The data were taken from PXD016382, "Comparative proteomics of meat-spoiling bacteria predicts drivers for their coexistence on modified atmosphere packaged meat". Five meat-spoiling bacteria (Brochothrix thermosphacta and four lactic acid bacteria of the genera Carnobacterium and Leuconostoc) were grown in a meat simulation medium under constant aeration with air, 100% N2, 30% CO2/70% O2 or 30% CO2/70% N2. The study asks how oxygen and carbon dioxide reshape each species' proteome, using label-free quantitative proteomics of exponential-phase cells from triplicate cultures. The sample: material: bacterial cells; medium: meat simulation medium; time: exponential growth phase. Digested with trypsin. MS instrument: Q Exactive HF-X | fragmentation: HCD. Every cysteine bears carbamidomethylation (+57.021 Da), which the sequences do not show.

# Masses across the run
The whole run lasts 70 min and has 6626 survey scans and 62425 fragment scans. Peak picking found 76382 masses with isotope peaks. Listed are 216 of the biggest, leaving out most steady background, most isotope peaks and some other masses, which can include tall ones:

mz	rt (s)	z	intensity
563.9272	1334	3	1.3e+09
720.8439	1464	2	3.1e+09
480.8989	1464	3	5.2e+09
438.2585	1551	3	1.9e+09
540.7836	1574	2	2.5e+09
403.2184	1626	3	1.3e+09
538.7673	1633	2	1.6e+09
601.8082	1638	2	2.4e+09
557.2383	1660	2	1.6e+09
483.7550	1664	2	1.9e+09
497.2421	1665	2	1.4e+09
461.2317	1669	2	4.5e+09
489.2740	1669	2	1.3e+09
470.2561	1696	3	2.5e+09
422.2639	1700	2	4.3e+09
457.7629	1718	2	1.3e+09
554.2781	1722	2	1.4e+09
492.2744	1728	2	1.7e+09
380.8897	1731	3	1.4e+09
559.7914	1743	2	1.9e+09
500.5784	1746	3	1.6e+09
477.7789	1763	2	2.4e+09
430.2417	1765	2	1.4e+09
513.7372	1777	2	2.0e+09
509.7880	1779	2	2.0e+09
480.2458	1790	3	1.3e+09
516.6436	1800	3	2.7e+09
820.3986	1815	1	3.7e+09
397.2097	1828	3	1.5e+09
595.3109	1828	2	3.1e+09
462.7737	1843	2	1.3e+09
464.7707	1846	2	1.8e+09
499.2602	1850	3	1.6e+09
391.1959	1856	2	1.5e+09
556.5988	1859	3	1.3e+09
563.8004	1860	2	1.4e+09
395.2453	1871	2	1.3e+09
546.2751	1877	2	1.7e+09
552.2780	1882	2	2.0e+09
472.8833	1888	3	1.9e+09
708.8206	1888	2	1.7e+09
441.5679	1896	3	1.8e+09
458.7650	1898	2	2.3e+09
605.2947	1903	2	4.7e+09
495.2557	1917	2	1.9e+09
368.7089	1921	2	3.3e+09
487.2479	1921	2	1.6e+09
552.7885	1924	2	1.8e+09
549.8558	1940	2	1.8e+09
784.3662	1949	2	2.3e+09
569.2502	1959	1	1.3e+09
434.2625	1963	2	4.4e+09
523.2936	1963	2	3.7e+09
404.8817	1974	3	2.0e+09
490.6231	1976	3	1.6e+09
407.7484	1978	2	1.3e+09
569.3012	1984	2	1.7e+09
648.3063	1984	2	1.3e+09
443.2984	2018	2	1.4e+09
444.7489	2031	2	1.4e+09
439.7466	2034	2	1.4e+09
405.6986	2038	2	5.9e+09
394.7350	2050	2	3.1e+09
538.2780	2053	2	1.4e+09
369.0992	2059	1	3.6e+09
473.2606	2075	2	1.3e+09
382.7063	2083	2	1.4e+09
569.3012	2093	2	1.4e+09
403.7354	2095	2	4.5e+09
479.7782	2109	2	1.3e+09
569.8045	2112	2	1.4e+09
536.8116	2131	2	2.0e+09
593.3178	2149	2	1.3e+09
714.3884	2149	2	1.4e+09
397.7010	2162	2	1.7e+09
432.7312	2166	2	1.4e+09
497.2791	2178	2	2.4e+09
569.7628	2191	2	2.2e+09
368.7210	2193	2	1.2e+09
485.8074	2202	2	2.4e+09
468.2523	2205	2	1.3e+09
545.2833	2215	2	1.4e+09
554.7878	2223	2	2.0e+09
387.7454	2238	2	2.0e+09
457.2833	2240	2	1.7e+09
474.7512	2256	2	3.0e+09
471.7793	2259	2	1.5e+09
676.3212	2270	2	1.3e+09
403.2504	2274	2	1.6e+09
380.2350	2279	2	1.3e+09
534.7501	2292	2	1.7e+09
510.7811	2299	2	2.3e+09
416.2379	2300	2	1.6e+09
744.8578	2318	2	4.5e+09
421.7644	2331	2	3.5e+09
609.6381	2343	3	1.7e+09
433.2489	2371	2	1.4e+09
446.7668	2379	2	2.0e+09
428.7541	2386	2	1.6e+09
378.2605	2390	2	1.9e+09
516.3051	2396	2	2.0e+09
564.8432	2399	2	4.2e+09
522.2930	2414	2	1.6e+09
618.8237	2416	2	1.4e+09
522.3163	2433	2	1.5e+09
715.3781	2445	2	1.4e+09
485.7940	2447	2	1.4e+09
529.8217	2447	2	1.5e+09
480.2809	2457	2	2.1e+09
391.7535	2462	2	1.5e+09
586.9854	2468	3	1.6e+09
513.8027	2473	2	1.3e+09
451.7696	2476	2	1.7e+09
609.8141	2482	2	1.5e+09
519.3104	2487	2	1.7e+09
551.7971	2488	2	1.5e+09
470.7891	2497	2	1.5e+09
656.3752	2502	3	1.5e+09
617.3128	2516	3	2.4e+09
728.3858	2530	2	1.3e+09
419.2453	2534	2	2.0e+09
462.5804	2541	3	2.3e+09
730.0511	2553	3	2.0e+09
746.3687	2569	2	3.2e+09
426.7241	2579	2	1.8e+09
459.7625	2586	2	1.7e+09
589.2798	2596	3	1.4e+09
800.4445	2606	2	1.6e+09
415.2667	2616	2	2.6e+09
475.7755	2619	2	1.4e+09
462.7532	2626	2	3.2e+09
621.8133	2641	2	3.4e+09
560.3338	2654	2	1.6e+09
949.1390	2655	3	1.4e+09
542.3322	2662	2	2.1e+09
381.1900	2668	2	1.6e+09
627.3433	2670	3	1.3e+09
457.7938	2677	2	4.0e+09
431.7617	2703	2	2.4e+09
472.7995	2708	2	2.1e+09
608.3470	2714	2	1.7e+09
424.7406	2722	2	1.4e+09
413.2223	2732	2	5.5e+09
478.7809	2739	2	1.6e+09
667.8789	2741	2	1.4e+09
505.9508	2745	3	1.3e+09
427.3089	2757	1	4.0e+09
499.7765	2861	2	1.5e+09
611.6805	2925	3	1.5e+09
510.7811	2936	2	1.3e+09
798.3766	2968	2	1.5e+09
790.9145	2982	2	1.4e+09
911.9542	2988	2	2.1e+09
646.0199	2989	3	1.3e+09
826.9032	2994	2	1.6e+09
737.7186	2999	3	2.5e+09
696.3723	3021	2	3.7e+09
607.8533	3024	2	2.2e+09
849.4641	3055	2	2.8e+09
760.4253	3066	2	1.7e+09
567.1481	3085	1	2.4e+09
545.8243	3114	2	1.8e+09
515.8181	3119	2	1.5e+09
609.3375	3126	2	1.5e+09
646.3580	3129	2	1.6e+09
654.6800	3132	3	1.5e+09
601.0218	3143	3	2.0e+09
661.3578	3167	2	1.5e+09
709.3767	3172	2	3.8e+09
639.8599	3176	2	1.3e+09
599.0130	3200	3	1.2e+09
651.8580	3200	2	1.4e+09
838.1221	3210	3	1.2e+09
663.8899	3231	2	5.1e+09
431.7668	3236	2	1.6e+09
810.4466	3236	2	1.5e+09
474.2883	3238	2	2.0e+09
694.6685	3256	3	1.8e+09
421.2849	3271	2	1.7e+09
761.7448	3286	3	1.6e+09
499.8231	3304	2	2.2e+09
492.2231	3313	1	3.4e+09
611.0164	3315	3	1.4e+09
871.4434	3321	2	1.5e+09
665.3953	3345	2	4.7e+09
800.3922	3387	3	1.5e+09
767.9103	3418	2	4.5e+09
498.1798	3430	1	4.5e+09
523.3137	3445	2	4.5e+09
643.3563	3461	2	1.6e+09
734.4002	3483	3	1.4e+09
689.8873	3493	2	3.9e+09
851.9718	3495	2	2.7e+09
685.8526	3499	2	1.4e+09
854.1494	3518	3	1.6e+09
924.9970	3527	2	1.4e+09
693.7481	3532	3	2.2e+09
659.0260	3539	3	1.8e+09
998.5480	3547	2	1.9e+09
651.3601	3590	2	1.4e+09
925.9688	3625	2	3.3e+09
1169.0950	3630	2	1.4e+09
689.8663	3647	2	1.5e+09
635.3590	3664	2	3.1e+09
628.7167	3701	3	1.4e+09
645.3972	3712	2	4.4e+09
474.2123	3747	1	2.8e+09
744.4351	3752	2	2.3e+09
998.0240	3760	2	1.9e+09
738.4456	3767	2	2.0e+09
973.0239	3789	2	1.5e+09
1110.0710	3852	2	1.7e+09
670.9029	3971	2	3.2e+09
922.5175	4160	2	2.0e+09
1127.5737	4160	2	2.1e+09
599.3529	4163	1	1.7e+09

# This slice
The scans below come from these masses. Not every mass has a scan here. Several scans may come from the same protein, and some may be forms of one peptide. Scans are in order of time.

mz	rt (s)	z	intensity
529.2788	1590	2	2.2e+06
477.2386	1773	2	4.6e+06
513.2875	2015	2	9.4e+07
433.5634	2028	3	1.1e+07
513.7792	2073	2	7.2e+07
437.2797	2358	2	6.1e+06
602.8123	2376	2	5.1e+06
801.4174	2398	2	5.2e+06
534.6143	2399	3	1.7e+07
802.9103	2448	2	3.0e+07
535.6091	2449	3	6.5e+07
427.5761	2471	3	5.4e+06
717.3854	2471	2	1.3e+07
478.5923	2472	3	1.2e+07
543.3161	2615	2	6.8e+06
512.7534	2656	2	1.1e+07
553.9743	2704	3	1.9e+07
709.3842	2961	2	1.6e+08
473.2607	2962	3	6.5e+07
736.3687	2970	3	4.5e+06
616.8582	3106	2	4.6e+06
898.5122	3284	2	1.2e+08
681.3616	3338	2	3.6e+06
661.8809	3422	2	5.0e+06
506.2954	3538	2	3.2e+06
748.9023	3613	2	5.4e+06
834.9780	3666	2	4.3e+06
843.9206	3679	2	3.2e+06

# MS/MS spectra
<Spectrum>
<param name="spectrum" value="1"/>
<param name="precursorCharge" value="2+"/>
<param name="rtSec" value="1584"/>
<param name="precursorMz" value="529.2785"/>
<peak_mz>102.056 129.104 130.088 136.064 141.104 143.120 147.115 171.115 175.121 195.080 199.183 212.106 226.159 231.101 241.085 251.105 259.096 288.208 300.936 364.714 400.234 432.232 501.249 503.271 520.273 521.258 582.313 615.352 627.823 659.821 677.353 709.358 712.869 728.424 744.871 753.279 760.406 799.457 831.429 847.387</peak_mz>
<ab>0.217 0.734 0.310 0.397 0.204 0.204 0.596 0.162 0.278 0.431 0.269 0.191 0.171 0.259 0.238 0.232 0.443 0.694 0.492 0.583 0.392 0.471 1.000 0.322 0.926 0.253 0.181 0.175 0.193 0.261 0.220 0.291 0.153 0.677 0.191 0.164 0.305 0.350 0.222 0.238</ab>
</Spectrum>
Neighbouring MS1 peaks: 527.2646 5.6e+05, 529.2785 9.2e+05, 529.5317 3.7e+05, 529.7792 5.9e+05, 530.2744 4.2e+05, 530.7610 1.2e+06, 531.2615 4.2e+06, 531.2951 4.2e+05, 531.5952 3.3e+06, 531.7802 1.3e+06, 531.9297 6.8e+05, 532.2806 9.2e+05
Best candidate: EEAPKAPGMK (confidence 99%)
Peak labels: {"147.115": "y1", "432.232": "y4", "503.271": "y5", "728.424": "y7", "364.714": "y7(2+)", "799.457": "y8", "400.234": "y8(2+)", "259.096": "b2", "129.104": "y1-H2O", "130.088": "y1-NH3", "241.085": "b2-H2O", "102.056": "a1", "231.101": "a2", "520.273": "precursor-H2O(2+)", "226.159": "internal-PK", "582.313": "internal-PKAPGM"}

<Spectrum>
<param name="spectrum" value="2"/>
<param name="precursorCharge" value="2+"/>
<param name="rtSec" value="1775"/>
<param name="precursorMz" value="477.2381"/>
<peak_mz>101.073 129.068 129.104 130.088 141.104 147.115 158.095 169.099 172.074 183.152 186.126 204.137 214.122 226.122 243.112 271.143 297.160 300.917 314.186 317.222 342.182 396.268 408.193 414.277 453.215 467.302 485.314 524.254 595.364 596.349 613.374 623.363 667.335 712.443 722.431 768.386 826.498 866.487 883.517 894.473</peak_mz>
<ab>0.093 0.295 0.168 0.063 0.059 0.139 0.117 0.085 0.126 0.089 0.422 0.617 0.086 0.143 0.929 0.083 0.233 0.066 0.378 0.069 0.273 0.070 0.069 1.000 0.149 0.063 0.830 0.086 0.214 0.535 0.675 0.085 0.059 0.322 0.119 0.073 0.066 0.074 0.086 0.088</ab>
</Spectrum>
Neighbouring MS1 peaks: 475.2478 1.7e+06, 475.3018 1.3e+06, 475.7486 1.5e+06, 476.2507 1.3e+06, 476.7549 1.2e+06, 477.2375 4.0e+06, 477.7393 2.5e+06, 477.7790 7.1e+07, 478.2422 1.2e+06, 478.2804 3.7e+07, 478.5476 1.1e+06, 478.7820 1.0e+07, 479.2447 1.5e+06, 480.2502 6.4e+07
Best candidate: NATDIYEK (confidence 90%)
Peak labels: {"147.115": "y1", "667.335": "y5", "768.386": "y6", "130.088": "y1-NH3", "158.095": "a2"}

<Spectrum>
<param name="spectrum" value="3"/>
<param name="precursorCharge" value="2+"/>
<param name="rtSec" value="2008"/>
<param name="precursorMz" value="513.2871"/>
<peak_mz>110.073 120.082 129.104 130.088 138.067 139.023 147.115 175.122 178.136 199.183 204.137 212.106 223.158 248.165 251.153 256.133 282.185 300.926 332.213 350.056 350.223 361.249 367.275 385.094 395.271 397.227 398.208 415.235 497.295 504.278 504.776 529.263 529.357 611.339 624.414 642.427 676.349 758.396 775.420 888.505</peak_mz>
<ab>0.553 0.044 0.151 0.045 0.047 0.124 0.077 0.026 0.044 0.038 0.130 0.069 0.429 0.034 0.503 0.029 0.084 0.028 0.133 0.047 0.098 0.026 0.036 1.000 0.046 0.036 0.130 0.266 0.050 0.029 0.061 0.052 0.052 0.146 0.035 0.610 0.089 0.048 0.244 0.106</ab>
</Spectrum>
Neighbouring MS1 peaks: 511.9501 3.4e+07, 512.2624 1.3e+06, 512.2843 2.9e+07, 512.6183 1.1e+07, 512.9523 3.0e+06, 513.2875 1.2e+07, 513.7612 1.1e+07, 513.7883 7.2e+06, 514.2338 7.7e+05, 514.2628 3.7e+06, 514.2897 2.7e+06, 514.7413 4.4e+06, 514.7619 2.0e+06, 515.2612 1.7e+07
Best candidate: HLVFNPNGK (confidence 99%)
Peak labels: {"147.115": "y1", "204.137": "y2", "415.235": "y4", "676.349": "y6", "775.420": "y7", "888.505": "y8", "251.153": "b2", "350.223": "b3", "497.295": "b4", "611.339": "b5", "129.104": "y1-H2O", "130.088": "y1-NH3", "397.227": "y4-H2O", "398.208": "y4-NH3", "758.396": "y7-NH3", "332.213": "b3-H2O", "223.158": "a2", "504.278": "precursor-H2O(2+)", "504.776": "precursor-NH3(2+)", "212.106": "internal-NP", "110.073": "immonium H", "120.082": "immonium F"}

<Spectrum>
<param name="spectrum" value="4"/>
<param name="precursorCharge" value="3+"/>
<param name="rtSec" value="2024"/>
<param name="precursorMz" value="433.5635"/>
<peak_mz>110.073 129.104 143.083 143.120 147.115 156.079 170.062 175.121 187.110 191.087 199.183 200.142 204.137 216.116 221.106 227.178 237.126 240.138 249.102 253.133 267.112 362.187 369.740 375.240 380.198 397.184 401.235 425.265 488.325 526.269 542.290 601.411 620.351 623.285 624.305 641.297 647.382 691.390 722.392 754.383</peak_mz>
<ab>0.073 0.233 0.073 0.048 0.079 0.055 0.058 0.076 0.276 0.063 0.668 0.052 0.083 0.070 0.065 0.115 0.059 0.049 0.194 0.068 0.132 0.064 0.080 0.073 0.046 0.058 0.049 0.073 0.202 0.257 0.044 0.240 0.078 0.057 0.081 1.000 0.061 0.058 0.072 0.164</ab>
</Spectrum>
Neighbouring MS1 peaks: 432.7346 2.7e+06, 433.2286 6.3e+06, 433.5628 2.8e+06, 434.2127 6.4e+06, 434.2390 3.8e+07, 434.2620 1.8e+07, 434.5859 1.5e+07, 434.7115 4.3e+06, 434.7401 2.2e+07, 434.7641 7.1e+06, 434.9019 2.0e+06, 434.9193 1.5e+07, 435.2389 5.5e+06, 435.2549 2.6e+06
Best candidate: DVTYDHHLIGK via the M+1 peak (confidence 45%); none of these (confidence 55%)
Peak labels: {"147.115": "y1", "204.137": "y2", "542.290": "y9(2+)", "187.110": "a2", "110.073": "immonium H"}

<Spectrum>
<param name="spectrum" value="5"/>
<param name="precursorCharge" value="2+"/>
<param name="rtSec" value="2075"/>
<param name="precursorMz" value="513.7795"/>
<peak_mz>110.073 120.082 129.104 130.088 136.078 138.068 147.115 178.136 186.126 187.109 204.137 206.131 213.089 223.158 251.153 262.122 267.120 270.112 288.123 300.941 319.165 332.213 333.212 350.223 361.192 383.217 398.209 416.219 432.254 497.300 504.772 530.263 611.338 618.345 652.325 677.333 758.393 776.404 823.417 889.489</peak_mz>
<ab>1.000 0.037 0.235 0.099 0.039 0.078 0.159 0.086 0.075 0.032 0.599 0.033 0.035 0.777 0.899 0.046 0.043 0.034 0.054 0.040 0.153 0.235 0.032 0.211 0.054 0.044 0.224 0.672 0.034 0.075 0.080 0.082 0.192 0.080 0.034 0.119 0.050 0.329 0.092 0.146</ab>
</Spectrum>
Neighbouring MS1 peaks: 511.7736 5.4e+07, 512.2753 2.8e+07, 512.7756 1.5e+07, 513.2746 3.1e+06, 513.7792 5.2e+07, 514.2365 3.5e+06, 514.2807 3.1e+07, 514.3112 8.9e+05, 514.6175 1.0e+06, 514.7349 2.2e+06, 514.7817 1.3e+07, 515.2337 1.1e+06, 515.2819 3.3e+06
Compared with scan 3, the neutral mass is about 0.98 Da heavier. The peaks in common include scan 3's b2, b3, b5, y1 and y2. Moved by the same mass: that scan's y4 to 416.219, y6 to 677.333, y7 to 776.404, y8 to 889.489.
Best candidate: HLVFNPN(deam)GK (confidence 99%)
Peak labels: {"147.115": "y1", "204.137": "y2", "319.165": "y3", "416.219": "y4", "530.263": "y5", "677.333": "y6", "776.404": "y7", "889.489": "y8", "251.153": "b2", "350.223": "b3", "611.338": "b5", "823.417": "b7", "129.104": "y1-H2O", "130.088": "y1-NH3", "186.126": "y2-H2O", "187.109": "y2-NH3", "398.209": "y4-H2O", "332.213": "b3-H2O", "223.158": "a2", "504.772": "precursor-H2O(2+)", "213.089": "internal-PN(deam)", "262.122": "internal-FN", "270.112": "internal-PN(deam)G", "361.192": "internal-VFN", "110.073": "immonium H", "120.082": "immonium F"}

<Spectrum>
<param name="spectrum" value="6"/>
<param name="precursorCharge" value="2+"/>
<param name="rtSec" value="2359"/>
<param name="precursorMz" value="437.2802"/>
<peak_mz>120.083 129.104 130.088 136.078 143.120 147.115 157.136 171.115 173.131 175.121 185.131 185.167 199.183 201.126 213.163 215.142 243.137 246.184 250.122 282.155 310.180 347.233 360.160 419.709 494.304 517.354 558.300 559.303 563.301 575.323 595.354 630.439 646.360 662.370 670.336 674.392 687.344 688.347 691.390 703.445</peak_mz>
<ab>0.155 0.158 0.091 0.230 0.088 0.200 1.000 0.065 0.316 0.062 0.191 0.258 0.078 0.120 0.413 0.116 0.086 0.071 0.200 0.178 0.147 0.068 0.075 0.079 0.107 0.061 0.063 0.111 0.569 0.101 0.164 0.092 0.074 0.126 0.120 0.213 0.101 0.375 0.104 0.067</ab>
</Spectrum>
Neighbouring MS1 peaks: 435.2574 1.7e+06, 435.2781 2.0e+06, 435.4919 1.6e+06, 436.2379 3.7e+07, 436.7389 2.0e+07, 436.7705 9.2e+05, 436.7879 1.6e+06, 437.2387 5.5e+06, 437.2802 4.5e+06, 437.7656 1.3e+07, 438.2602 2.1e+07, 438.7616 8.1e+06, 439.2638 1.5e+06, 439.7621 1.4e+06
Best candidate: VALLTGATK (confidence 70%); VALKRMR (confidence 20%)
Peak labels (first sequence): {"147.115": "y1", "703.445": "y7", "171.115": "b2", "130.088": "y1-NH3", "143.120": "a2"}

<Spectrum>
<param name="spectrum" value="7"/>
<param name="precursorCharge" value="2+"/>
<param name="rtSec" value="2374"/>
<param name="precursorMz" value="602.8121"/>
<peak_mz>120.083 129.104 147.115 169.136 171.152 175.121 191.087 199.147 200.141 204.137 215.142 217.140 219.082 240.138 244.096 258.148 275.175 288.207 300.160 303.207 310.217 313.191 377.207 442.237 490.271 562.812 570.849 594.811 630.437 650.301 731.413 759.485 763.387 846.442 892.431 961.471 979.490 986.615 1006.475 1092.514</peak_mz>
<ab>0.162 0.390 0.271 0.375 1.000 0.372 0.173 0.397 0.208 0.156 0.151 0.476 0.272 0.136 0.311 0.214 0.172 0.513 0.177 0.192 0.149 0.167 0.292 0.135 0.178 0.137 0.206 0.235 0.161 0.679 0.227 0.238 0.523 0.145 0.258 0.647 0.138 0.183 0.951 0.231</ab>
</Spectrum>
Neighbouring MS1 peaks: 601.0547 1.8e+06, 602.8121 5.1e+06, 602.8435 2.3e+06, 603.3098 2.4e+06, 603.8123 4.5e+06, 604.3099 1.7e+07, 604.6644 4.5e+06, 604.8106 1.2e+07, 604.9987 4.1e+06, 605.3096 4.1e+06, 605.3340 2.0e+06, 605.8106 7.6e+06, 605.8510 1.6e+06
Best candidate: VVNEICSDLR (confidence 99%)
Peak labels: {"175.121": "y1", "288.207": "y2", "490.271": "y4", "650.301": "y5", "763.387": "y6", "892.431": "y7", "1006.475": "y8", "199.147": "b2", "313.191": "b3", "442.237": "b4", "171.152": "a2", "244.096": "internal-NE"}
Looks chimeric with: IMDDSGVEIAR [z=2] - y7 731.413, y8 846.442, y9 961.471, y10 1092.514

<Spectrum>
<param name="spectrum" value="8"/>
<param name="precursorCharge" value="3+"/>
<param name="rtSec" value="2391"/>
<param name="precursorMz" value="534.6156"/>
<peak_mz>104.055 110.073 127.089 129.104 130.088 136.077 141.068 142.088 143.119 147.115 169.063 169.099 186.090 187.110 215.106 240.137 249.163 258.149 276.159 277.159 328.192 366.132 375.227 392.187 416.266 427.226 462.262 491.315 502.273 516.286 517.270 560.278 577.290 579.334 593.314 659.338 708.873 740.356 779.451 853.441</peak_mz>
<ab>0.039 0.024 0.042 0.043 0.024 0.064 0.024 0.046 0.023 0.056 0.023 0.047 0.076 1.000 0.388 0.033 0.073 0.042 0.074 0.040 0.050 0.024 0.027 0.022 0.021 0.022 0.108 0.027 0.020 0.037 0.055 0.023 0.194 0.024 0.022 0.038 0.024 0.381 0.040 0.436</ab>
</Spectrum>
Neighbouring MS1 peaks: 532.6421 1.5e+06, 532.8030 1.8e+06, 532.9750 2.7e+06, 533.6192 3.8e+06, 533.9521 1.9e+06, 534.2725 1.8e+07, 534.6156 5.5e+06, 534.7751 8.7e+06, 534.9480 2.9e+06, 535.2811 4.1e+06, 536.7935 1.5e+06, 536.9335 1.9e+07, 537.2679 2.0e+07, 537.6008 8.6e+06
Best candidate: ANVNEASHSLYAGLR (confidence 90%)
Peak labels: {"416.266": "y4", "579.334": "y5", "779.451": "y7", "502.273": "y9(2+)", "659.338": "y12(2+)", "708.873": "y13(2+)", "186.090": "b2", "593.314": "y11-H2O(2+)", "169.063": "b2-NH3", "110.073": "immonium H", "136.077": "immonium Y"}
Looks chimeric with: DVLYDSVEK [z=2] - y1 147.115, b2 215.106, y2 276.159, b3 328.192, y3 375.227, y4 462.262, y5 577.290, y6 740.356, y7 853.441

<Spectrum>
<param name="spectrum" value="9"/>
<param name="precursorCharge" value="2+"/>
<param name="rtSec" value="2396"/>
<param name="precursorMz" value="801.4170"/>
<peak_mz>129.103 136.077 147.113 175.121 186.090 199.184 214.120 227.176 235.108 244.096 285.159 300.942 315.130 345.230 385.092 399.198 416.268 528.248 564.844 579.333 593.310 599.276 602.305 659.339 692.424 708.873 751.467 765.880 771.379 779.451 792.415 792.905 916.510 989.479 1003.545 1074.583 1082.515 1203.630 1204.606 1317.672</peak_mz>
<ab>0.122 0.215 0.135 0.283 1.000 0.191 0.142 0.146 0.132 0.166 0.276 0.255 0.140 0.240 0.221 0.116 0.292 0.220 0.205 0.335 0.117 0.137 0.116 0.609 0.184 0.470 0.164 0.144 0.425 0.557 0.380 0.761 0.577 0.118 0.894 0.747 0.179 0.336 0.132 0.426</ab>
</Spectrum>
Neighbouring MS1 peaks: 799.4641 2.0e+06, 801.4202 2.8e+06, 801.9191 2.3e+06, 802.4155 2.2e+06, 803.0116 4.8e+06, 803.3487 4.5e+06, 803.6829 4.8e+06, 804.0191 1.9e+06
Same neutral mass as scan 8, at another charge and at about the same time. Shared peaks include scan 8's b2, y4, y5, y7, y12(2+) and y13(2+).
Best candidate: ANVNEASHSLYAGLR (confidence 99%)
Peak labels: {"175.121": "y1", "345.230": "y3", "416.268": "y4", "579.333": "y5", "692.424": "y6", "779.451": "y7", "916.510": "y8", "1003.545": "y9", "1074.583": "y10", "1203.630": "y11", "1317.672": "y12", "659.339": "y12(2+)", "708.873": "y13(2+)", "186.090": "b2", "285.159": "b3", "528.248": "b5", "593.310": "y11-H2O(2+)", "792.415": "precursor-H2O(2+)", "792.905": "precursor-NH3(2+)", "214.120": "internal-NV", "235.108": "internal-YA", "244.096": "internal-NE", "136.077": "immonium Y"}

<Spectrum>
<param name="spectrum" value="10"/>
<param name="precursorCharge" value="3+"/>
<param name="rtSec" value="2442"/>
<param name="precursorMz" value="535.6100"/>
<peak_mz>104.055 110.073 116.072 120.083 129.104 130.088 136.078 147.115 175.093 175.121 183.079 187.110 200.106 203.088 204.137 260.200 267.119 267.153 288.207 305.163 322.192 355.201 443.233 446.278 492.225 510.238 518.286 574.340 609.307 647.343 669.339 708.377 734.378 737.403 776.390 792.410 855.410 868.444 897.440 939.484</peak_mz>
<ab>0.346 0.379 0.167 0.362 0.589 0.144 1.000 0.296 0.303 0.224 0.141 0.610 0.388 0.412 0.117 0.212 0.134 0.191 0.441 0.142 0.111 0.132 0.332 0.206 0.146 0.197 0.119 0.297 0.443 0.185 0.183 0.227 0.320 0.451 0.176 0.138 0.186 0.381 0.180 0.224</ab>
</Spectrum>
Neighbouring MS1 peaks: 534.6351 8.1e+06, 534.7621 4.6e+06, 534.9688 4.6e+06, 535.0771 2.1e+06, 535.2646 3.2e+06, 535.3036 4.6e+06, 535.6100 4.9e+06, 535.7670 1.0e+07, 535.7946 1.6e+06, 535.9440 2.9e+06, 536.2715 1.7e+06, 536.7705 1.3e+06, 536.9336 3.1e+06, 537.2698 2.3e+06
Best candidate: GHDSIVVYSISNEGK (confidence 99%)
Peak labels: {"147.115": "y1", "204.137": "y2", "647.343": "y6", "734.378": "y7", "897.440": "y8", "510.238": "b5", "609.307": "b6", "708.377": "b7", "129.104": "y1-H2O", "130.088": "y1-NH3", "187.110": "y2-NH3", "492.225": "b5-H2O", "110.073": "immonium H", "136.078": "immonium Y"}

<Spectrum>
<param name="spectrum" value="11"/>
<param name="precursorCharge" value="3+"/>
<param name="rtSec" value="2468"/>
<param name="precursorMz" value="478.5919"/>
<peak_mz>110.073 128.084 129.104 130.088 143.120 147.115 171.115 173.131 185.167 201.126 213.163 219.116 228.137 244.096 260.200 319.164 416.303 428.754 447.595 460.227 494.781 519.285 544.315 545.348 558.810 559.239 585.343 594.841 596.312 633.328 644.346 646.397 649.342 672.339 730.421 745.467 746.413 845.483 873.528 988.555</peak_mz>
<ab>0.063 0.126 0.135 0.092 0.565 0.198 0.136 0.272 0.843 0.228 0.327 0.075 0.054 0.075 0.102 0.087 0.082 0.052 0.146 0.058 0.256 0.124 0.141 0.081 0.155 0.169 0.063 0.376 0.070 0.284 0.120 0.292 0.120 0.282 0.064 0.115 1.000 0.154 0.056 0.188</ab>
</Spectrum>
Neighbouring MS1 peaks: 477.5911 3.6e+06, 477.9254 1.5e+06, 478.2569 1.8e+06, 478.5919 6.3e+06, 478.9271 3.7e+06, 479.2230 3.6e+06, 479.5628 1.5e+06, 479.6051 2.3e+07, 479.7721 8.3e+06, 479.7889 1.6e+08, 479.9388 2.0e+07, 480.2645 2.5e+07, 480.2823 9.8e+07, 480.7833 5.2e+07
Best candidate: DRETGLLNM(ox)IQK (confidence 90%)
Peak labels: {"147.115": "y1", "649.342": "y5", "559.239": "b5", "672.339": "b6", "130.088": "y1-NH3"}

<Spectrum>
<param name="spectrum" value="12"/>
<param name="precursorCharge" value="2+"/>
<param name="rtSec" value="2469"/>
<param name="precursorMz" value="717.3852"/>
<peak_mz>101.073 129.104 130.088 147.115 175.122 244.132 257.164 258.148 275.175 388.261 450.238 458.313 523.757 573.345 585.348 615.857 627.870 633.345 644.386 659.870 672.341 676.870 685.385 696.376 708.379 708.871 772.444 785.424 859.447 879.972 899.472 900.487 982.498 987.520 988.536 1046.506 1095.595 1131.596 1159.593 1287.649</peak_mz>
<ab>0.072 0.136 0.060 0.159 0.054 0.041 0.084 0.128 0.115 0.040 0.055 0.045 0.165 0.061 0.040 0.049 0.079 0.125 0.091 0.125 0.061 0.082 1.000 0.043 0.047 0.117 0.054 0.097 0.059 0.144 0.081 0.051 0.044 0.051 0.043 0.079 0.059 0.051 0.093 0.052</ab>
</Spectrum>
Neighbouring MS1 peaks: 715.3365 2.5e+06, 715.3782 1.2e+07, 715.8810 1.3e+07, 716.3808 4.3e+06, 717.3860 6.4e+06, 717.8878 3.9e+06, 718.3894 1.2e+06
Best candidate: DRETGLLNM(ox)IQK (confidence 99%)
Peak labels: {"147.115": "y1", "275.175": "y2", "388.261": "y3", "659.870": "y11(2+)", "672.341": "b6", "785.424": "b7", "899.472": "b8", "450.238": "b8(2+)", "1046.506": "b9", "523.757": "b9(2+)", "1159.593": "b10", "1287.649": "b11", "129.104": "y1-H2O", "130.088": "y1-NH3", "257.164": "y2-H2O", "258.148": "y2-NH3", "627.870": "y11-CH4SO(2+)", "1095.595": "b10-CH4SO", "1131.596": "a10", "685.385": "precursor-CH4SO(2+)", "708.379": "precursor-H2O(2+)", "708.871": "precursor-NH3(2+)", "101.073": "immonium Q"}

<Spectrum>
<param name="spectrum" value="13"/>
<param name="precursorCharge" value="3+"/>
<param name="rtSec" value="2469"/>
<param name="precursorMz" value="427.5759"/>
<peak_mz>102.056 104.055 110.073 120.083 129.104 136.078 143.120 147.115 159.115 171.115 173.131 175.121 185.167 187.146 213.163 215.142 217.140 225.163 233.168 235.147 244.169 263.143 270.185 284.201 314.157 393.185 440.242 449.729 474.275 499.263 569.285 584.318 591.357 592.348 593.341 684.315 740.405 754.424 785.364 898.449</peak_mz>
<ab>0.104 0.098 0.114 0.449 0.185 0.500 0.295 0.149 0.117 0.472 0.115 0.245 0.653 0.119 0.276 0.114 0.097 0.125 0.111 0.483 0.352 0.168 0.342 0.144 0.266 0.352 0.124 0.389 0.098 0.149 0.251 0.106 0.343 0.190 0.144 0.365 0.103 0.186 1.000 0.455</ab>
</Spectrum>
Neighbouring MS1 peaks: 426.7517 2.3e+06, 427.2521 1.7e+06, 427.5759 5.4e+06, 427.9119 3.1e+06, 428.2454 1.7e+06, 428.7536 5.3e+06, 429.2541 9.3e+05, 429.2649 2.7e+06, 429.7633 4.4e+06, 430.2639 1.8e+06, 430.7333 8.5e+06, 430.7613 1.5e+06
Best candidate: LGLVITDEQHR (confidence 99%)
Peak labels: {"175.121": "y1", "440.242": "y3", "569.285": "y4", "684.315": "y5", "785.364": "y6", "393.185": "y6(2+)", "898.449": "y7", "449.729": "y7(2+)", "499.263": "y8(2+)", "584.318": "y10(2+)", "171.115": "b2", "284.201": "b3", "143.120": "a2", "185.167": "internal-LV-CO", "187.146": "internal-IT-CO", "213.163": "internal-LV", "215.142": "internal-IT", "270.185": "internal-GLV", "102.056": "immonium E", "110.073": "immonium H"}

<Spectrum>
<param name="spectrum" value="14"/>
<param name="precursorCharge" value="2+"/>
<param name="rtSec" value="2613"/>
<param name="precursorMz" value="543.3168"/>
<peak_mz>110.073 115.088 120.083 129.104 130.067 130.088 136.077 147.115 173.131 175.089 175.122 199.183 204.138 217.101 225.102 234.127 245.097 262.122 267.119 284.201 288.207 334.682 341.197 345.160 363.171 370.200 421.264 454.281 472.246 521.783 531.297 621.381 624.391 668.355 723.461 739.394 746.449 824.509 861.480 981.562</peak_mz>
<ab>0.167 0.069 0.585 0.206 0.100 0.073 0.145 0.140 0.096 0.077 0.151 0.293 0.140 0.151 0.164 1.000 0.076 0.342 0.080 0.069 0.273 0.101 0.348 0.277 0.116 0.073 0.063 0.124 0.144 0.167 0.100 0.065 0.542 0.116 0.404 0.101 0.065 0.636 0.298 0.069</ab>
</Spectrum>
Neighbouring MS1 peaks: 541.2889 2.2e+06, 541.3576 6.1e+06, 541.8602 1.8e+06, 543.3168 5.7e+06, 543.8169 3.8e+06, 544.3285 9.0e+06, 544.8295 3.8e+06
Best candidate: NFTVGLLHGK (confidence 99%)
Peak labels: {"147.115": "y1", "204.138": "y2", "341.197": "y3", "454.281": "y4", "624.391": "y6", "723.461": "y7", "824.509": "y8", "262.122": "b2", "363.171": "b3", "129.104": "y1-H2O", "130.088": "y1-NH3", "245.097": "b2-NH3", "345.160": "b3-H2O", "234.127": "a2", "284.201": "internal-GLL", "421.264": "internal-GLLH", "110.073": "immonium H", "120.083": "immonium F"}

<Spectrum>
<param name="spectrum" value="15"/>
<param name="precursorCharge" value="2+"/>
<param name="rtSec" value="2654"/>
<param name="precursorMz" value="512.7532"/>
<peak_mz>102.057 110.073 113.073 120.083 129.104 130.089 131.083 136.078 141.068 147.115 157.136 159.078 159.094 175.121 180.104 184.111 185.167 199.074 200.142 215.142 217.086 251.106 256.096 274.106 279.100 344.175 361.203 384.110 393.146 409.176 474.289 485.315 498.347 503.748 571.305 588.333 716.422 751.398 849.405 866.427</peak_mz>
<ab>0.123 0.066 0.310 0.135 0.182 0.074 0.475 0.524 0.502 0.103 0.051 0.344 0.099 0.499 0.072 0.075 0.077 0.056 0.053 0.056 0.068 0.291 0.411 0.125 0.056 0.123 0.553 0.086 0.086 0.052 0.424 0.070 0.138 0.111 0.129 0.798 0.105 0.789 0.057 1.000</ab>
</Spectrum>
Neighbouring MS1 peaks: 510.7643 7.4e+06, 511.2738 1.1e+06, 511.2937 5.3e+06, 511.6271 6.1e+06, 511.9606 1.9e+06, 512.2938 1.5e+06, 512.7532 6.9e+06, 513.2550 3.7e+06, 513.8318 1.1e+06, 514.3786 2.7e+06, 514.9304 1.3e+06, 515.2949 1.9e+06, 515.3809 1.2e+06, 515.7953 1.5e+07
Best candidate: GTDYNLWR (confidence 99%)
Peak labels: {"175.121": "y1", "361.203": "y2", "474.289": "y3", "588.333": "y4", "751.398": "y5", "866.427": "y6", "159.078": "b2", "274.106": "b3", "344.175": "y2-NH3", "571.305": "y4-NH3", "849.405": "y6-NH3", "141.068": "b2-H2O", "256.096": "b3-H2O", "131.083": "a2", "503.748": "precursor-H2O(2+)", "199.074": "internal-TD-H2O", "217.086": "internal-TD", "251.106": "internal-DY-CO", "279.100": "internal-DY", "393.146": "internal-DYN", "136.078": "immonium Y", "159.094": "immonium W"}

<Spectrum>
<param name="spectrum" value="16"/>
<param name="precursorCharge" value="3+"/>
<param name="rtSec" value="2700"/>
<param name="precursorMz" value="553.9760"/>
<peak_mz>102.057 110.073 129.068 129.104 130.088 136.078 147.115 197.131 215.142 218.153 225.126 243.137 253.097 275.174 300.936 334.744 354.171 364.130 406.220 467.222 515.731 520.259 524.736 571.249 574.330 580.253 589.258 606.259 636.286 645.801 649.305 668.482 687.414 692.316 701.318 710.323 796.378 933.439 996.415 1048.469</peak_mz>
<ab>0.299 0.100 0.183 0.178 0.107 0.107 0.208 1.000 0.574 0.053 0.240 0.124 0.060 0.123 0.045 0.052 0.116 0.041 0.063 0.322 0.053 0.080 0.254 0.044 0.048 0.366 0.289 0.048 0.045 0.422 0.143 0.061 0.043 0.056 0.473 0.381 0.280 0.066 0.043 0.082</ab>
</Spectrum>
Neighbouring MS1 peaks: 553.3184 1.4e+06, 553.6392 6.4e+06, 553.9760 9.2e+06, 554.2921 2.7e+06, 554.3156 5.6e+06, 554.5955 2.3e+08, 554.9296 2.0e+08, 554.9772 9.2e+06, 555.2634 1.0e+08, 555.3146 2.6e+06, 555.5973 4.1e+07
Best candidate: YTHYAPEEPVILVK via the M+1 peak (confidence 35%); LKDGAKEVNGITATDK (confidence 15%); none of these (confidence 50%)
Peak labels (first sequence): {"147.115": "y1", "668.482": "y6", "334.744": "y6(2+)", "636.286": "b5", "130.088": "y1-NH3", "110.073": "immonium H", "136.078": "immonium Y"}

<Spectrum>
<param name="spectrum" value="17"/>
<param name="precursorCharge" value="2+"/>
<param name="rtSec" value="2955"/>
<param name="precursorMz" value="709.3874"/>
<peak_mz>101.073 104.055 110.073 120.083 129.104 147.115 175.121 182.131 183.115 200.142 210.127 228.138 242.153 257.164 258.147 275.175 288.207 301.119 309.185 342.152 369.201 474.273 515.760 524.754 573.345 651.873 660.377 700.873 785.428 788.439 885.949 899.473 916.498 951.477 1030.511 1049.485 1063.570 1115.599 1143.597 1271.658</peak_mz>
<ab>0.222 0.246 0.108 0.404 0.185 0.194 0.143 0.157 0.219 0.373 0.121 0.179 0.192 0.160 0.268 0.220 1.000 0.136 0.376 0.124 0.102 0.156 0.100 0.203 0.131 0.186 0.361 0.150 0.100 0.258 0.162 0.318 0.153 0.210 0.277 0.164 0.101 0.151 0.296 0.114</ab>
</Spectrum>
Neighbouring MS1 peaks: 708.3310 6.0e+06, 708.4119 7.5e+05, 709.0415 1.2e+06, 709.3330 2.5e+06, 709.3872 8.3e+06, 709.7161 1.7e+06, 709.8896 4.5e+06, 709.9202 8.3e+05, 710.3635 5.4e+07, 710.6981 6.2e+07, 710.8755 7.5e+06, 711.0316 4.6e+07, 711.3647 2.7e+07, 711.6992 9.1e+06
Compared with scan 12, the neutral mass is about 16.00 Da lighter. Recurring here: that scan's b7, b8, y1 and y2. Moved by the same mass, divided by the ion's charge: scan 12's b9 to 1030.511, b9(2+) to 515.760, b10 to 1143.597, b11 to 1271.658, y11(2+) to 651.873.
Best candidate: DRETGLLNMIQK (confidence 99%)
Peak labels: {"147.115": "y1", "275.175": "y2", "651.873": "y11(2+)", "785.428": "b7", "899.473": "b8", "1030.511": "b9", "515.760": "b9(2+)", "1143.597": "b10", "1271.658": "b11", "129.104": "y1-H2O", "257.164": "y2-H2O", "258.147": "y2-NH3", "1115.599": "a10", "700.873": "precursor-NH3(2+)", "101.073": "immonium Q", "104.055": "immonium M"}
Looks chimeric with: QVMLVDHNEFQQSVADIR [z=3] - y1 175.121, b2 228.138, y2 288.207, y4 474.273, y5 573.345, y6 660.377, y7 788.439, y8 916.498, y9 1063.570

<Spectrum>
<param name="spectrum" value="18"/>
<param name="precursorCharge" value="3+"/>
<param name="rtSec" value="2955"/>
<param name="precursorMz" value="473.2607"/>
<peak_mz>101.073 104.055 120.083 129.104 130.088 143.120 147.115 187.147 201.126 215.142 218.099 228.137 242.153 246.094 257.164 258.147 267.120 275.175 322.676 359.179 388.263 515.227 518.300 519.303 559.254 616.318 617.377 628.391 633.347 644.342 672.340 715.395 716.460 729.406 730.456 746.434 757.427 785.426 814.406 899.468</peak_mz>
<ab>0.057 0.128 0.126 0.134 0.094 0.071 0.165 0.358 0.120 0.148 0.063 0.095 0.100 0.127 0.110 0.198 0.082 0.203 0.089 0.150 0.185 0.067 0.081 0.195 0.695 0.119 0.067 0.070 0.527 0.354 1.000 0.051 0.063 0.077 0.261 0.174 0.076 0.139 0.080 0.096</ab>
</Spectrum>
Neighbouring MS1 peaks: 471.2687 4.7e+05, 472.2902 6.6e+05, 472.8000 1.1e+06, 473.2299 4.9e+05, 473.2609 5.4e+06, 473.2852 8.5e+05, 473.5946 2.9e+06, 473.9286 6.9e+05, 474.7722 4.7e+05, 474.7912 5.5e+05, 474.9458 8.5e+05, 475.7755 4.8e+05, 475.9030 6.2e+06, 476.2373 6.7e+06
Same neutral mass as scan 17, in a different charge state and at about the same time. The peaks in common include that scan's b7, b8, y1 and y2.
Best candidate: DRETGLLNMIQK (confidence 99%)
Peak labels: {"147.115": "y1", "275.175": "y2", "388.263": "y3", "519.303": "y4", "633.347": "y5", "746.434": "y6", "559.254": "b5", "672.340": "b6", "785.426": "b7", "899.468": "b8", "129.104": "y1-H2O", "130.088": "y1-NH3", "257.164": "y2-H2O", "258.147": "y2-NH3", "616.318": "y5-NH3", "729.406": "y6-NH3", "644.342": "a6", "757.427": "a7", "218.099": "internal-NM-CO", "228.137": "internal-LN", "242.153": "internal-IQ", "246.094": "internal-NM", "359.179": "internal-LNM", "101.073": "immonium Q", "104.055": "immonium M"}

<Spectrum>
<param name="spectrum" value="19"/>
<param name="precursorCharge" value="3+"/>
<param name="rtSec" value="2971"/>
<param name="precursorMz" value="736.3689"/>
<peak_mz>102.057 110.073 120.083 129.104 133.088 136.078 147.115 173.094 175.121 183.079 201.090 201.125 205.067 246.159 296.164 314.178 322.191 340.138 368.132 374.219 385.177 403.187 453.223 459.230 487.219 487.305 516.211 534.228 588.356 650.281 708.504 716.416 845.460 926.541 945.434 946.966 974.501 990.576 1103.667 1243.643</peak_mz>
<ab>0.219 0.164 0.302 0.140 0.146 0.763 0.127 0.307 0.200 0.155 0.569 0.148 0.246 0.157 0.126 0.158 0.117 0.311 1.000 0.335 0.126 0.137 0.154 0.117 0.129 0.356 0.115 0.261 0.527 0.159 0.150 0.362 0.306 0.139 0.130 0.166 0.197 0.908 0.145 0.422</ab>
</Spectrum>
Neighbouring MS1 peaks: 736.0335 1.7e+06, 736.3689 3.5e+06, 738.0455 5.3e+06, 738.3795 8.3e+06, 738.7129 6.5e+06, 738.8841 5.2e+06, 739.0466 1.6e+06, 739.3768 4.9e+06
Best candidate: EAIYAMHFPTAEEQTIQAR via the M+1 peak (confidence 99%)
Peak labels: {"175.121": "y1", "246.159": "y2", "374.219": "y3", "487.305": "y4", "588.356": "y5", "716.416": "y6", "845.460": "y7", "974.501": "y8", "1243.643": "y11", "946.966": "y16(2+)", "201.090": "b2", "314.178": "b3", "183.079": "b2-H2O", "296.164": "b3-H2O", "459.230": "b4-H2O", "945.434": "b8-H2O", "102.057": "a1", "173.094": "a2", "487.219": "internal-AMHF", "110.073": "immonium H", "120.083": "immonium F", "136.078": "immonium Y"}

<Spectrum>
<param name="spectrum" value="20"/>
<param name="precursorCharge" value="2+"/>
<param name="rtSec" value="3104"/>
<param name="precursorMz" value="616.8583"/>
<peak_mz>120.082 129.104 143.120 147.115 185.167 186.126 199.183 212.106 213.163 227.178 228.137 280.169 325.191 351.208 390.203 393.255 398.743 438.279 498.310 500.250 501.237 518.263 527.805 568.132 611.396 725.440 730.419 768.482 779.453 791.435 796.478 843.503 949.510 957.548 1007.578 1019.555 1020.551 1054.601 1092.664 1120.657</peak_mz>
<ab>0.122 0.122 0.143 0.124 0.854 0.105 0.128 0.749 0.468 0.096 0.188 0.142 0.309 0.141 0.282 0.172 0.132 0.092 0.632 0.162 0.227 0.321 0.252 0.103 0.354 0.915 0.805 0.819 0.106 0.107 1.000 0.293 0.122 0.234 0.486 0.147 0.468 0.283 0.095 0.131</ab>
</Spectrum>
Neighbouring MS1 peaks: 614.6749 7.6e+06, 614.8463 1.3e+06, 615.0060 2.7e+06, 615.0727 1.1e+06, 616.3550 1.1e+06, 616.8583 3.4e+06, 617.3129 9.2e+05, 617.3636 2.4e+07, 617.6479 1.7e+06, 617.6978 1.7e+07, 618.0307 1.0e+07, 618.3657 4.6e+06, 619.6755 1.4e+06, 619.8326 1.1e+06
Best candidate: IVAGEELAVFGK (confidence 90%)
Peak labels: {"147.115": "y1", "351.208": "y3", "949.510": "y9", "1020.551": "y10", "213.163": "b2", "129.104": "y1-H2O", "186.126": "y2-H2O", "185.167": "a2", "120.082": "immonium F"}
Looks chimeric with: RLLDLNAPNIIVQNEK [z=3] - y3 390.203, b4 498.310, y4 518.263, b5 611.396, b6 725.440, y6 730.419, b7 796.478, y7 843.503, y8 957.548, b9 1007.578, y9 1054.601, b10 1120.657

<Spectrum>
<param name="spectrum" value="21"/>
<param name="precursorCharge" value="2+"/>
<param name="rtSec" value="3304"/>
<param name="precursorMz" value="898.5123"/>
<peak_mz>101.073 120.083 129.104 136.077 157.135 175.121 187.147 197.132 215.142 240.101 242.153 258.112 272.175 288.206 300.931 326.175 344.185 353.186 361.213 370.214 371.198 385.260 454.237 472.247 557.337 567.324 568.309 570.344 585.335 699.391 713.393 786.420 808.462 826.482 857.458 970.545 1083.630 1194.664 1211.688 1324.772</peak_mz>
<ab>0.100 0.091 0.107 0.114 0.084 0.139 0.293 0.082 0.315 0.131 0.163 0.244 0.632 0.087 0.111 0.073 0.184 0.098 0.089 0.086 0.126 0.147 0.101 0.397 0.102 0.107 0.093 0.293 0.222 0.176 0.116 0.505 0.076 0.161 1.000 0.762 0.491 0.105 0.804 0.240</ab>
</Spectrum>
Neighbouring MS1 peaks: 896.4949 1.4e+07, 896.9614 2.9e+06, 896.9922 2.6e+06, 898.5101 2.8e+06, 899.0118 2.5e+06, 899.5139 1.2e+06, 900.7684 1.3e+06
Best candidate: TLEQIQLIASEGQIPR (confidence 99%)
Peak labels: {"175.121": "y1", "272.175": "y2", "385.260": "y3", "570.344": "y5", "699.391": "y6", "786.420": "y7", "857.458": "y8", "970.545": "y9", "1083.630": "y10", "1211.688": "y11", "1324.772": "y12", "215.142": "b2", "344.185": "b3", "472.247": "b4", "585.335": "b5", "713.393": "b6", "826.482": "b7", "1194.664": "y11-NH3", "197.132": "b2-H2O", "326.175": "b3-H2O", "454.237": "b4-H2O", "567.324": "b5-H2O", "568.309": "b5-NH3", "808.462": "b7-H2O", "187.147": "a2", "557.337": "a5", "240.101": "internal-EQ-H2O", "242.153": "internal-QI", "258.112": "internal-EQ", "353.186": "internal-LEQ-H2O", "370.214": "internal-QIQ", "371.198": "internal-LEQ", "101.073": "immonium Q"}

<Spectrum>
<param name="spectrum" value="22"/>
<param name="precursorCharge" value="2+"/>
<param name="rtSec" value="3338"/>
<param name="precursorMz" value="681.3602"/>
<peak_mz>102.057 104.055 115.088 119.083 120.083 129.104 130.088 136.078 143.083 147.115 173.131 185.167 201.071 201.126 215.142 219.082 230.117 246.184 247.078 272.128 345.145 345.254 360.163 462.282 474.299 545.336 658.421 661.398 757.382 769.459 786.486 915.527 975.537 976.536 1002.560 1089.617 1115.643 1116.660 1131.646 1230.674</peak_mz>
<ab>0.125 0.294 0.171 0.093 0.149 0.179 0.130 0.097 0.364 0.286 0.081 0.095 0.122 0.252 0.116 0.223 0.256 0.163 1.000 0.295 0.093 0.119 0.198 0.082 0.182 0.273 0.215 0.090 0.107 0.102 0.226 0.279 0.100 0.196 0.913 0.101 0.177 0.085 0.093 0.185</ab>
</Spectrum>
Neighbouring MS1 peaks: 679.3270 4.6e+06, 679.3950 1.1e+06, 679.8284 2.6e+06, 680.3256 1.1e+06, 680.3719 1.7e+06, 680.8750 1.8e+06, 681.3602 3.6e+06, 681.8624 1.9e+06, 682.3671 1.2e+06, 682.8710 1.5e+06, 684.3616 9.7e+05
Best candidate: MDISEQLAEVVK (confidence 99%)
Peak labels: {"147.115": "y1", "246.184": "y2", "345.254": "y3", "474.299": "y4", "545.336": "y5", "658.421": "y6", "786.486": "y7", "915.527": "y8", "1002.560": "y9", "1115.643": "y10", "1230.674": "y11", "247.078": "b2", "360.163": "b3", "129.104": "y1-H2O", "130.088": "y1-NH3", "769.459": "y7-NH3", "219.082": "a2", "173.131": "internal-IS-CO", "201.126": "internal-IS", "345.145": "internal-SEQ", "102.057": "immonium E", "104.055": "immonium M"}

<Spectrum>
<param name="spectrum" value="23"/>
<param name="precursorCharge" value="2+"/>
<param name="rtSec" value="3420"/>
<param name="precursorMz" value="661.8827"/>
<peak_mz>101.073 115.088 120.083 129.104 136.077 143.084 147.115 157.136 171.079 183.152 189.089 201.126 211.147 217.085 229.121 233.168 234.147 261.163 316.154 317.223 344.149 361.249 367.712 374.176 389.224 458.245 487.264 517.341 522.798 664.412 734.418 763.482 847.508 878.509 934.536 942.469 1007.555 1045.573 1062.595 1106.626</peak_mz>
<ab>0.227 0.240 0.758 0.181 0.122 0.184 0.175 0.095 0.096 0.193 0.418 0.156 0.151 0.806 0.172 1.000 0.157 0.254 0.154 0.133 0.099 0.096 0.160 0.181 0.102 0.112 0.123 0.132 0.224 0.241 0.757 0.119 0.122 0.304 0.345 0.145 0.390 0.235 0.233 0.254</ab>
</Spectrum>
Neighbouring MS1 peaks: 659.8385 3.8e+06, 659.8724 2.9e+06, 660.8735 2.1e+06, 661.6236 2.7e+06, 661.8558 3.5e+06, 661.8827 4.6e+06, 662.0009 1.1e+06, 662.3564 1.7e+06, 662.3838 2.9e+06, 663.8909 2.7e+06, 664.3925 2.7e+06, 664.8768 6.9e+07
Best candidate: FIQSLPFELTK (confidence 99%)
Peak labels: {"147.115": "y1", "361.249": "y3", "734.418": "y6", "367.712": "y6(2+)", "847.508": "y7", "934.536": "y8", "1062.595": "y9", "261.163": "b2", "389.224": "b3", "129.104": "y1-H2O", "1045.573": "y9-NH3", "522.798": "y9-H2O(2+)", "458.245": "b4-H2O", "233.168": "a2", "183.152": "internal-LP-CO", "201.126": "internal-SL", "211.147": "internal-LP", "374.176": "internal-PFE", "487.264": "internal-LPFE", "101.073": "immonium Q", "120.083": "immonium F"}

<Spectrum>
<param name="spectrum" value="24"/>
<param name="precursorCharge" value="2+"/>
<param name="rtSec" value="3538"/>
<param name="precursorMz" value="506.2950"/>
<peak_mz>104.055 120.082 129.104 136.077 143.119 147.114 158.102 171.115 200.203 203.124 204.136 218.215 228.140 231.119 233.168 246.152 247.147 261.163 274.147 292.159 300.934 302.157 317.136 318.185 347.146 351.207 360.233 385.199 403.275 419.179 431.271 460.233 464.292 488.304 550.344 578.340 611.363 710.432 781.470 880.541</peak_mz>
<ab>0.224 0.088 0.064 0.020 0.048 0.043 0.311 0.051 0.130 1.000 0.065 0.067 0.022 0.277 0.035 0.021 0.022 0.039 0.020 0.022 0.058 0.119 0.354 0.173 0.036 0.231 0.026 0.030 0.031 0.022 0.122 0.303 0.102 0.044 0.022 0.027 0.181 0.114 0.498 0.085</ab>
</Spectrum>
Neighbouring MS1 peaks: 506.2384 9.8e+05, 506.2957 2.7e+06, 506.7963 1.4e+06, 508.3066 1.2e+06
Best candidate: MVAVFLFGK (confidence 99%)
Peak labels: {"147.114": "y1", "204.136": "y2", "351.207": "y3", "464.292": "y4", "611.363": "y5", "710.432": "y6", "781.470": "y7", "880.541": "y8", "231.119": "b2", "302.157": "b3", "129.104": "y1-H2O", "203.124": "a2", "143.119": "internal-VA-CO", "171.115": "internal-VA", "233.168": "internal-FL-CO", "247.147": "internal-VF", "261.163": "internal-FL", "318.185": "internal-AVF", "360.233": "internal-VFL", "431.271": "internal-AVFL", "104.055": "immonium M", "120.082": "immonium F"}

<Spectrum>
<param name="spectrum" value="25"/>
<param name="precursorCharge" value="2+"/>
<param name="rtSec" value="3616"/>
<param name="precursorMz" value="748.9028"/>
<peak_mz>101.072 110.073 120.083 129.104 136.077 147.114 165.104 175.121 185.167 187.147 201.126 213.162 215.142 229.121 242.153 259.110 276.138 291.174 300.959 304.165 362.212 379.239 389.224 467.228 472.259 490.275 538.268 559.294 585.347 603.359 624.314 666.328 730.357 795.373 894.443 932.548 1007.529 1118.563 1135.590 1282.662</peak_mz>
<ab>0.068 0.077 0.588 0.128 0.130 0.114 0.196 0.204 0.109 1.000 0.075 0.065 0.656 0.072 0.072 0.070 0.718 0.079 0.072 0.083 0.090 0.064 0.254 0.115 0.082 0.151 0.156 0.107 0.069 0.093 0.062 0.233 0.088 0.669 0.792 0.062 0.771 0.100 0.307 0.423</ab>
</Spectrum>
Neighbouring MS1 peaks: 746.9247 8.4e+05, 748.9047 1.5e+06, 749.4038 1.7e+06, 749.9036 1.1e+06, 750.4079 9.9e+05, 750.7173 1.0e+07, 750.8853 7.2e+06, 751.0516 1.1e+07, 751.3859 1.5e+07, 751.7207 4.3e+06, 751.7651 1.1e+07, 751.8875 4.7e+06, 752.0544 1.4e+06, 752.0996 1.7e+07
Best candidate: TIFQLVEQAYER (confidence 99%)
Peak labels: {"175.121": "y1", "304.165": "y2", "467.228": "y3", "538.268": "y4", "666.328": "y5", "795.373": "y6", "894.443": "y7", "1007.529": "y8", "1135.590": "y9", "1282.662": "y10", "215.142": "b2", "362.212": "b3", "490.275": "b4", "603.359": "b5", "1118.563": "y9-NH3", "559.294": "y9-H2O(2+)", "472.259": "b4-H2O", "585.347": "b5-H2O", "187.147": "a2", "185.167": "internal-LV-CO", "201.126": "internal-VE-CO", "213.162": "internal-LV", "229.121": "internal-VE", "242.153": "internal-QL", "276.138": "internal-FQ", "389.224": "internal-IFQ", "101.072": "immonium Q", "120.083": "immonium F", "136.077": "immonium Y"}

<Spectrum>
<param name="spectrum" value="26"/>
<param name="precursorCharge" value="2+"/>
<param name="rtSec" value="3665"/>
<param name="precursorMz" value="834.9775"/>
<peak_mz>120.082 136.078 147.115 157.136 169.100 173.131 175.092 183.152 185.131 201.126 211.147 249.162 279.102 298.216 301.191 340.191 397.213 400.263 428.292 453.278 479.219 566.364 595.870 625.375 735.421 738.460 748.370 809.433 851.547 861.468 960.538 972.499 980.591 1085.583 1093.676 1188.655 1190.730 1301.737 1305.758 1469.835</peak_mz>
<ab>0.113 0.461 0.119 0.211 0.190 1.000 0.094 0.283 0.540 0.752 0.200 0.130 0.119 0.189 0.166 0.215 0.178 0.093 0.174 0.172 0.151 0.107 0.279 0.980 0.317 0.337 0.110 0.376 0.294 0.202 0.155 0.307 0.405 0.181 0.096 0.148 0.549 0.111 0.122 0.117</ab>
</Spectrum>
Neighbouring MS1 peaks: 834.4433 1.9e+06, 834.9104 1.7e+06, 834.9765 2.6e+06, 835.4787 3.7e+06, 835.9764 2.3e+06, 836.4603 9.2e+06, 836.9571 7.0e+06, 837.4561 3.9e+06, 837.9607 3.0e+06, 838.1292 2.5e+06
Best candidate: SIYDPIELLPQVGPK (confidence 99%)
Peak labels: {"147.115": "y1", "301.191": "y3", "400.263": "y4", "625.375": "y6", "738.460": "y7", "851.547": "y8", "980.591": "y9", "1093.676": "y10", "1190.730": "y11", "595.870": "y11(2+)", "1305.758": "y12", "201.126": "b2", "479.219": "b4", "173.131": "a2", "183.152": "internal-PI-CO", "211.147": "internal-PI", "279.102": "internal-YD", "340.191": "internal-PIE", "453.278": "internal-PIEL", "566.364": "internal-PIELL", "136.078": "immonium Y"}

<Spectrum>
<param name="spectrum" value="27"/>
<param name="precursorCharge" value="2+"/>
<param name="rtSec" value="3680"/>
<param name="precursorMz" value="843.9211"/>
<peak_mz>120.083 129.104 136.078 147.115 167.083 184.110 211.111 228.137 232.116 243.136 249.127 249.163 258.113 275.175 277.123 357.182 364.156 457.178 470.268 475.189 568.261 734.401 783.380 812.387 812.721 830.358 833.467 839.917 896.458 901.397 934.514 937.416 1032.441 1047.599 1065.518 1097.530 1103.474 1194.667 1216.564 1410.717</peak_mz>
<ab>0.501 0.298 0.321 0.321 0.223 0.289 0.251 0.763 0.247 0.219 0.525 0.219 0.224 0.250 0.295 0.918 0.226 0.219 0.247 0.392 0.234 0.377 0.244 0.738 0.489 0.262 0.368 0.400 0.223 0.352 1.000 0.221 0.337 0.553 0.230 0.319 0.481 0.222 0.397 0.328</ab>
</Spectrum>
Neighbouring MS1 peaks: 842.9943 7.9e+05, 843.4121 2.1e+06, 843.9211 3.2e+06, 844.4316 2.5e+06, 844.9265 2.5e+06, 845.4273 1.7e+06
Best candidate: VQEILAMAFDNFCK via the M+1 peak (confidence 99%)
Peak labels: {"147.115": "y1", "568.261": "y4", "830.358": "y6", "901.397": "y7", "1032.441": "y8", "1103.474": "y9", "1216.564": "y10", "228.137": "b2", "357.182": "b3", "470.268": "b4", "129.104": "y1-H2O", "211.111": "b2-NH3", "120.083": "immonium F"}

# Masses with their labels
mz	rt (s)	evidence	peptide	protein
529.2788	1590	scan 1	EEAPKAPGMK	Threonylcarbamoyl-AMP synthase (A0AAW9JRR7)
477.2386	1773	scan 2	NATDIYEK	recG
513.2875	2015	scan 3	HLVFNPNGK	Lactonase family protein (A0AAW9JP01)
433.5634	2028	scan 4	DVTYDHHLIGK via the M+1 peak (only a guess)	Threonylcarbamoyl-AMP synthase (A0AAW9JRR7), if the peptide is right
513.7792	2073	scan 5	HLVFNPN(deam)GK	Lactonase family protein (A0AAW9JP01)
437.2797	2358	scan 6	VALLTGATK (uncertain)	recG, if the peptide is right
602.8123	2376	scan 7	VVNEICSDLR	recG
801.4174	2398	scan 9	ANVNEASHSLYAGLR	Threonylcarbamoyl-AMP synthase (A0AAW9JRR7)
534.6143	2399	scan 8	ANVNEASHSLYAGLR	Threonylcarbamoyl-AMP synthase (A0AAW9JRR7)
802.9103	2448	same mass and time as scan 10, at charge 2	GHDSIVVYSISNEGK	Lactonase family protein (A0AAW9JP01)
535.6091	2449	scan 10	GHDSIVVYSISNEGK	Lactonase family protein (A0AAW9JP01)
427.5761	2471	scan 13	LGLVITDEQHR	recG
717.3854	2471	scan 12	DRETGLLNM(ox)IQK	Lactonase family protein (A0AAW9JP01)
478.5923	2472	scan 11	DRETGLLNM(ox)IQK	Lactonase family protein (A0AAW9JP01)
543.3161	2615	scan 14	NFTVGLLHGK	recG
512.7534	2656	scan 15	GTDYNLWR	Threonylcarbamoyl-AMP synthase (A0AAW9JRR7)
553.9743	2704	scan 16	YTHYAPEEPVILVK via the M+1 peak (only a guess)	Threonylcarbamoyl-AMP synthase (A0AAW9JRR7), if the peptide is right
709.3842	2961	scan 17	DRETGLLNMIQK	Lactonase family protein (A0AAW9JP01)
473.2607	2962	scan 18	DRETGLLNMIQK	Lactonase family protein (A0AAW9JP01)
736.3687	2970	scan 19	EAIYAMHFPTAEEQTIQAR via the M+1 peak	recG
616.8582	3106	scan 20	IVAGEELAVFGK	recG
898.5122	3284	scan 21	TLEQIQLIASEGQIPR	Lactonase family protein (A0AAW9JP01)
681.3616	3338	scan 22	MDISEQLAEVVK	DNA alkylation repair protein (A0AAW9K6R6)
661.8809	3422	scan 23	FIQSLPFELTK	recG
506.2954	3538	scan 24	MVAVFLFGK	DNA alkylation repair protein (A0AAW9K6R6)
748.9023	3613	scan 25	TIFQLVEQAYER	recG
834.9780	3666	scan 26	SIYDPIELLPQVGPK	recG
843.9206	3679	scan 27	VQEILAMAFDNFCK via the M+1 peak	DNA alkylation repair protein (A0AAW9K6R6)

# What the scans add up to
- Scans 1, 8, 9 and 15: 3 peptides of Threonylcarbamoyl-AMP synthase (RAK27_01250, A0AAW9JRR7). These scans cover residues 219-228, 243-250 and 289-303 of its 340 residues. Scans 4 and 16 may belong here too.
- Scans 2, 7, 13, 14, 19, 20, 23, 25 and 26: 9 peptides of ATP-dependent DNA helicase RecG (recG, A0AAW9JXN6). These scans cover residues 4-18, 106-117, 156-167, 191-209, 250-260, 265-274, 380-390, 487-494 and 503-512 of its 683 residues. Scan 6 may belong here too.
- Scans 3, 5, 10, 11, 12, 17, 18 and 21: 4 peptides of Lactonase family protein (RAK27_01420, A0AAW9JP01). These scans cover residues 194-202, 263-293 and 320-331 of its 343 residues.
- Scans 22, 24 and 27: 3 peptides of DNA alkylation repair protein (RAK27_09790, A0AAW9K6R6). These scans cover residues 1-12, 53-61 and 85-98 of its 208 residues.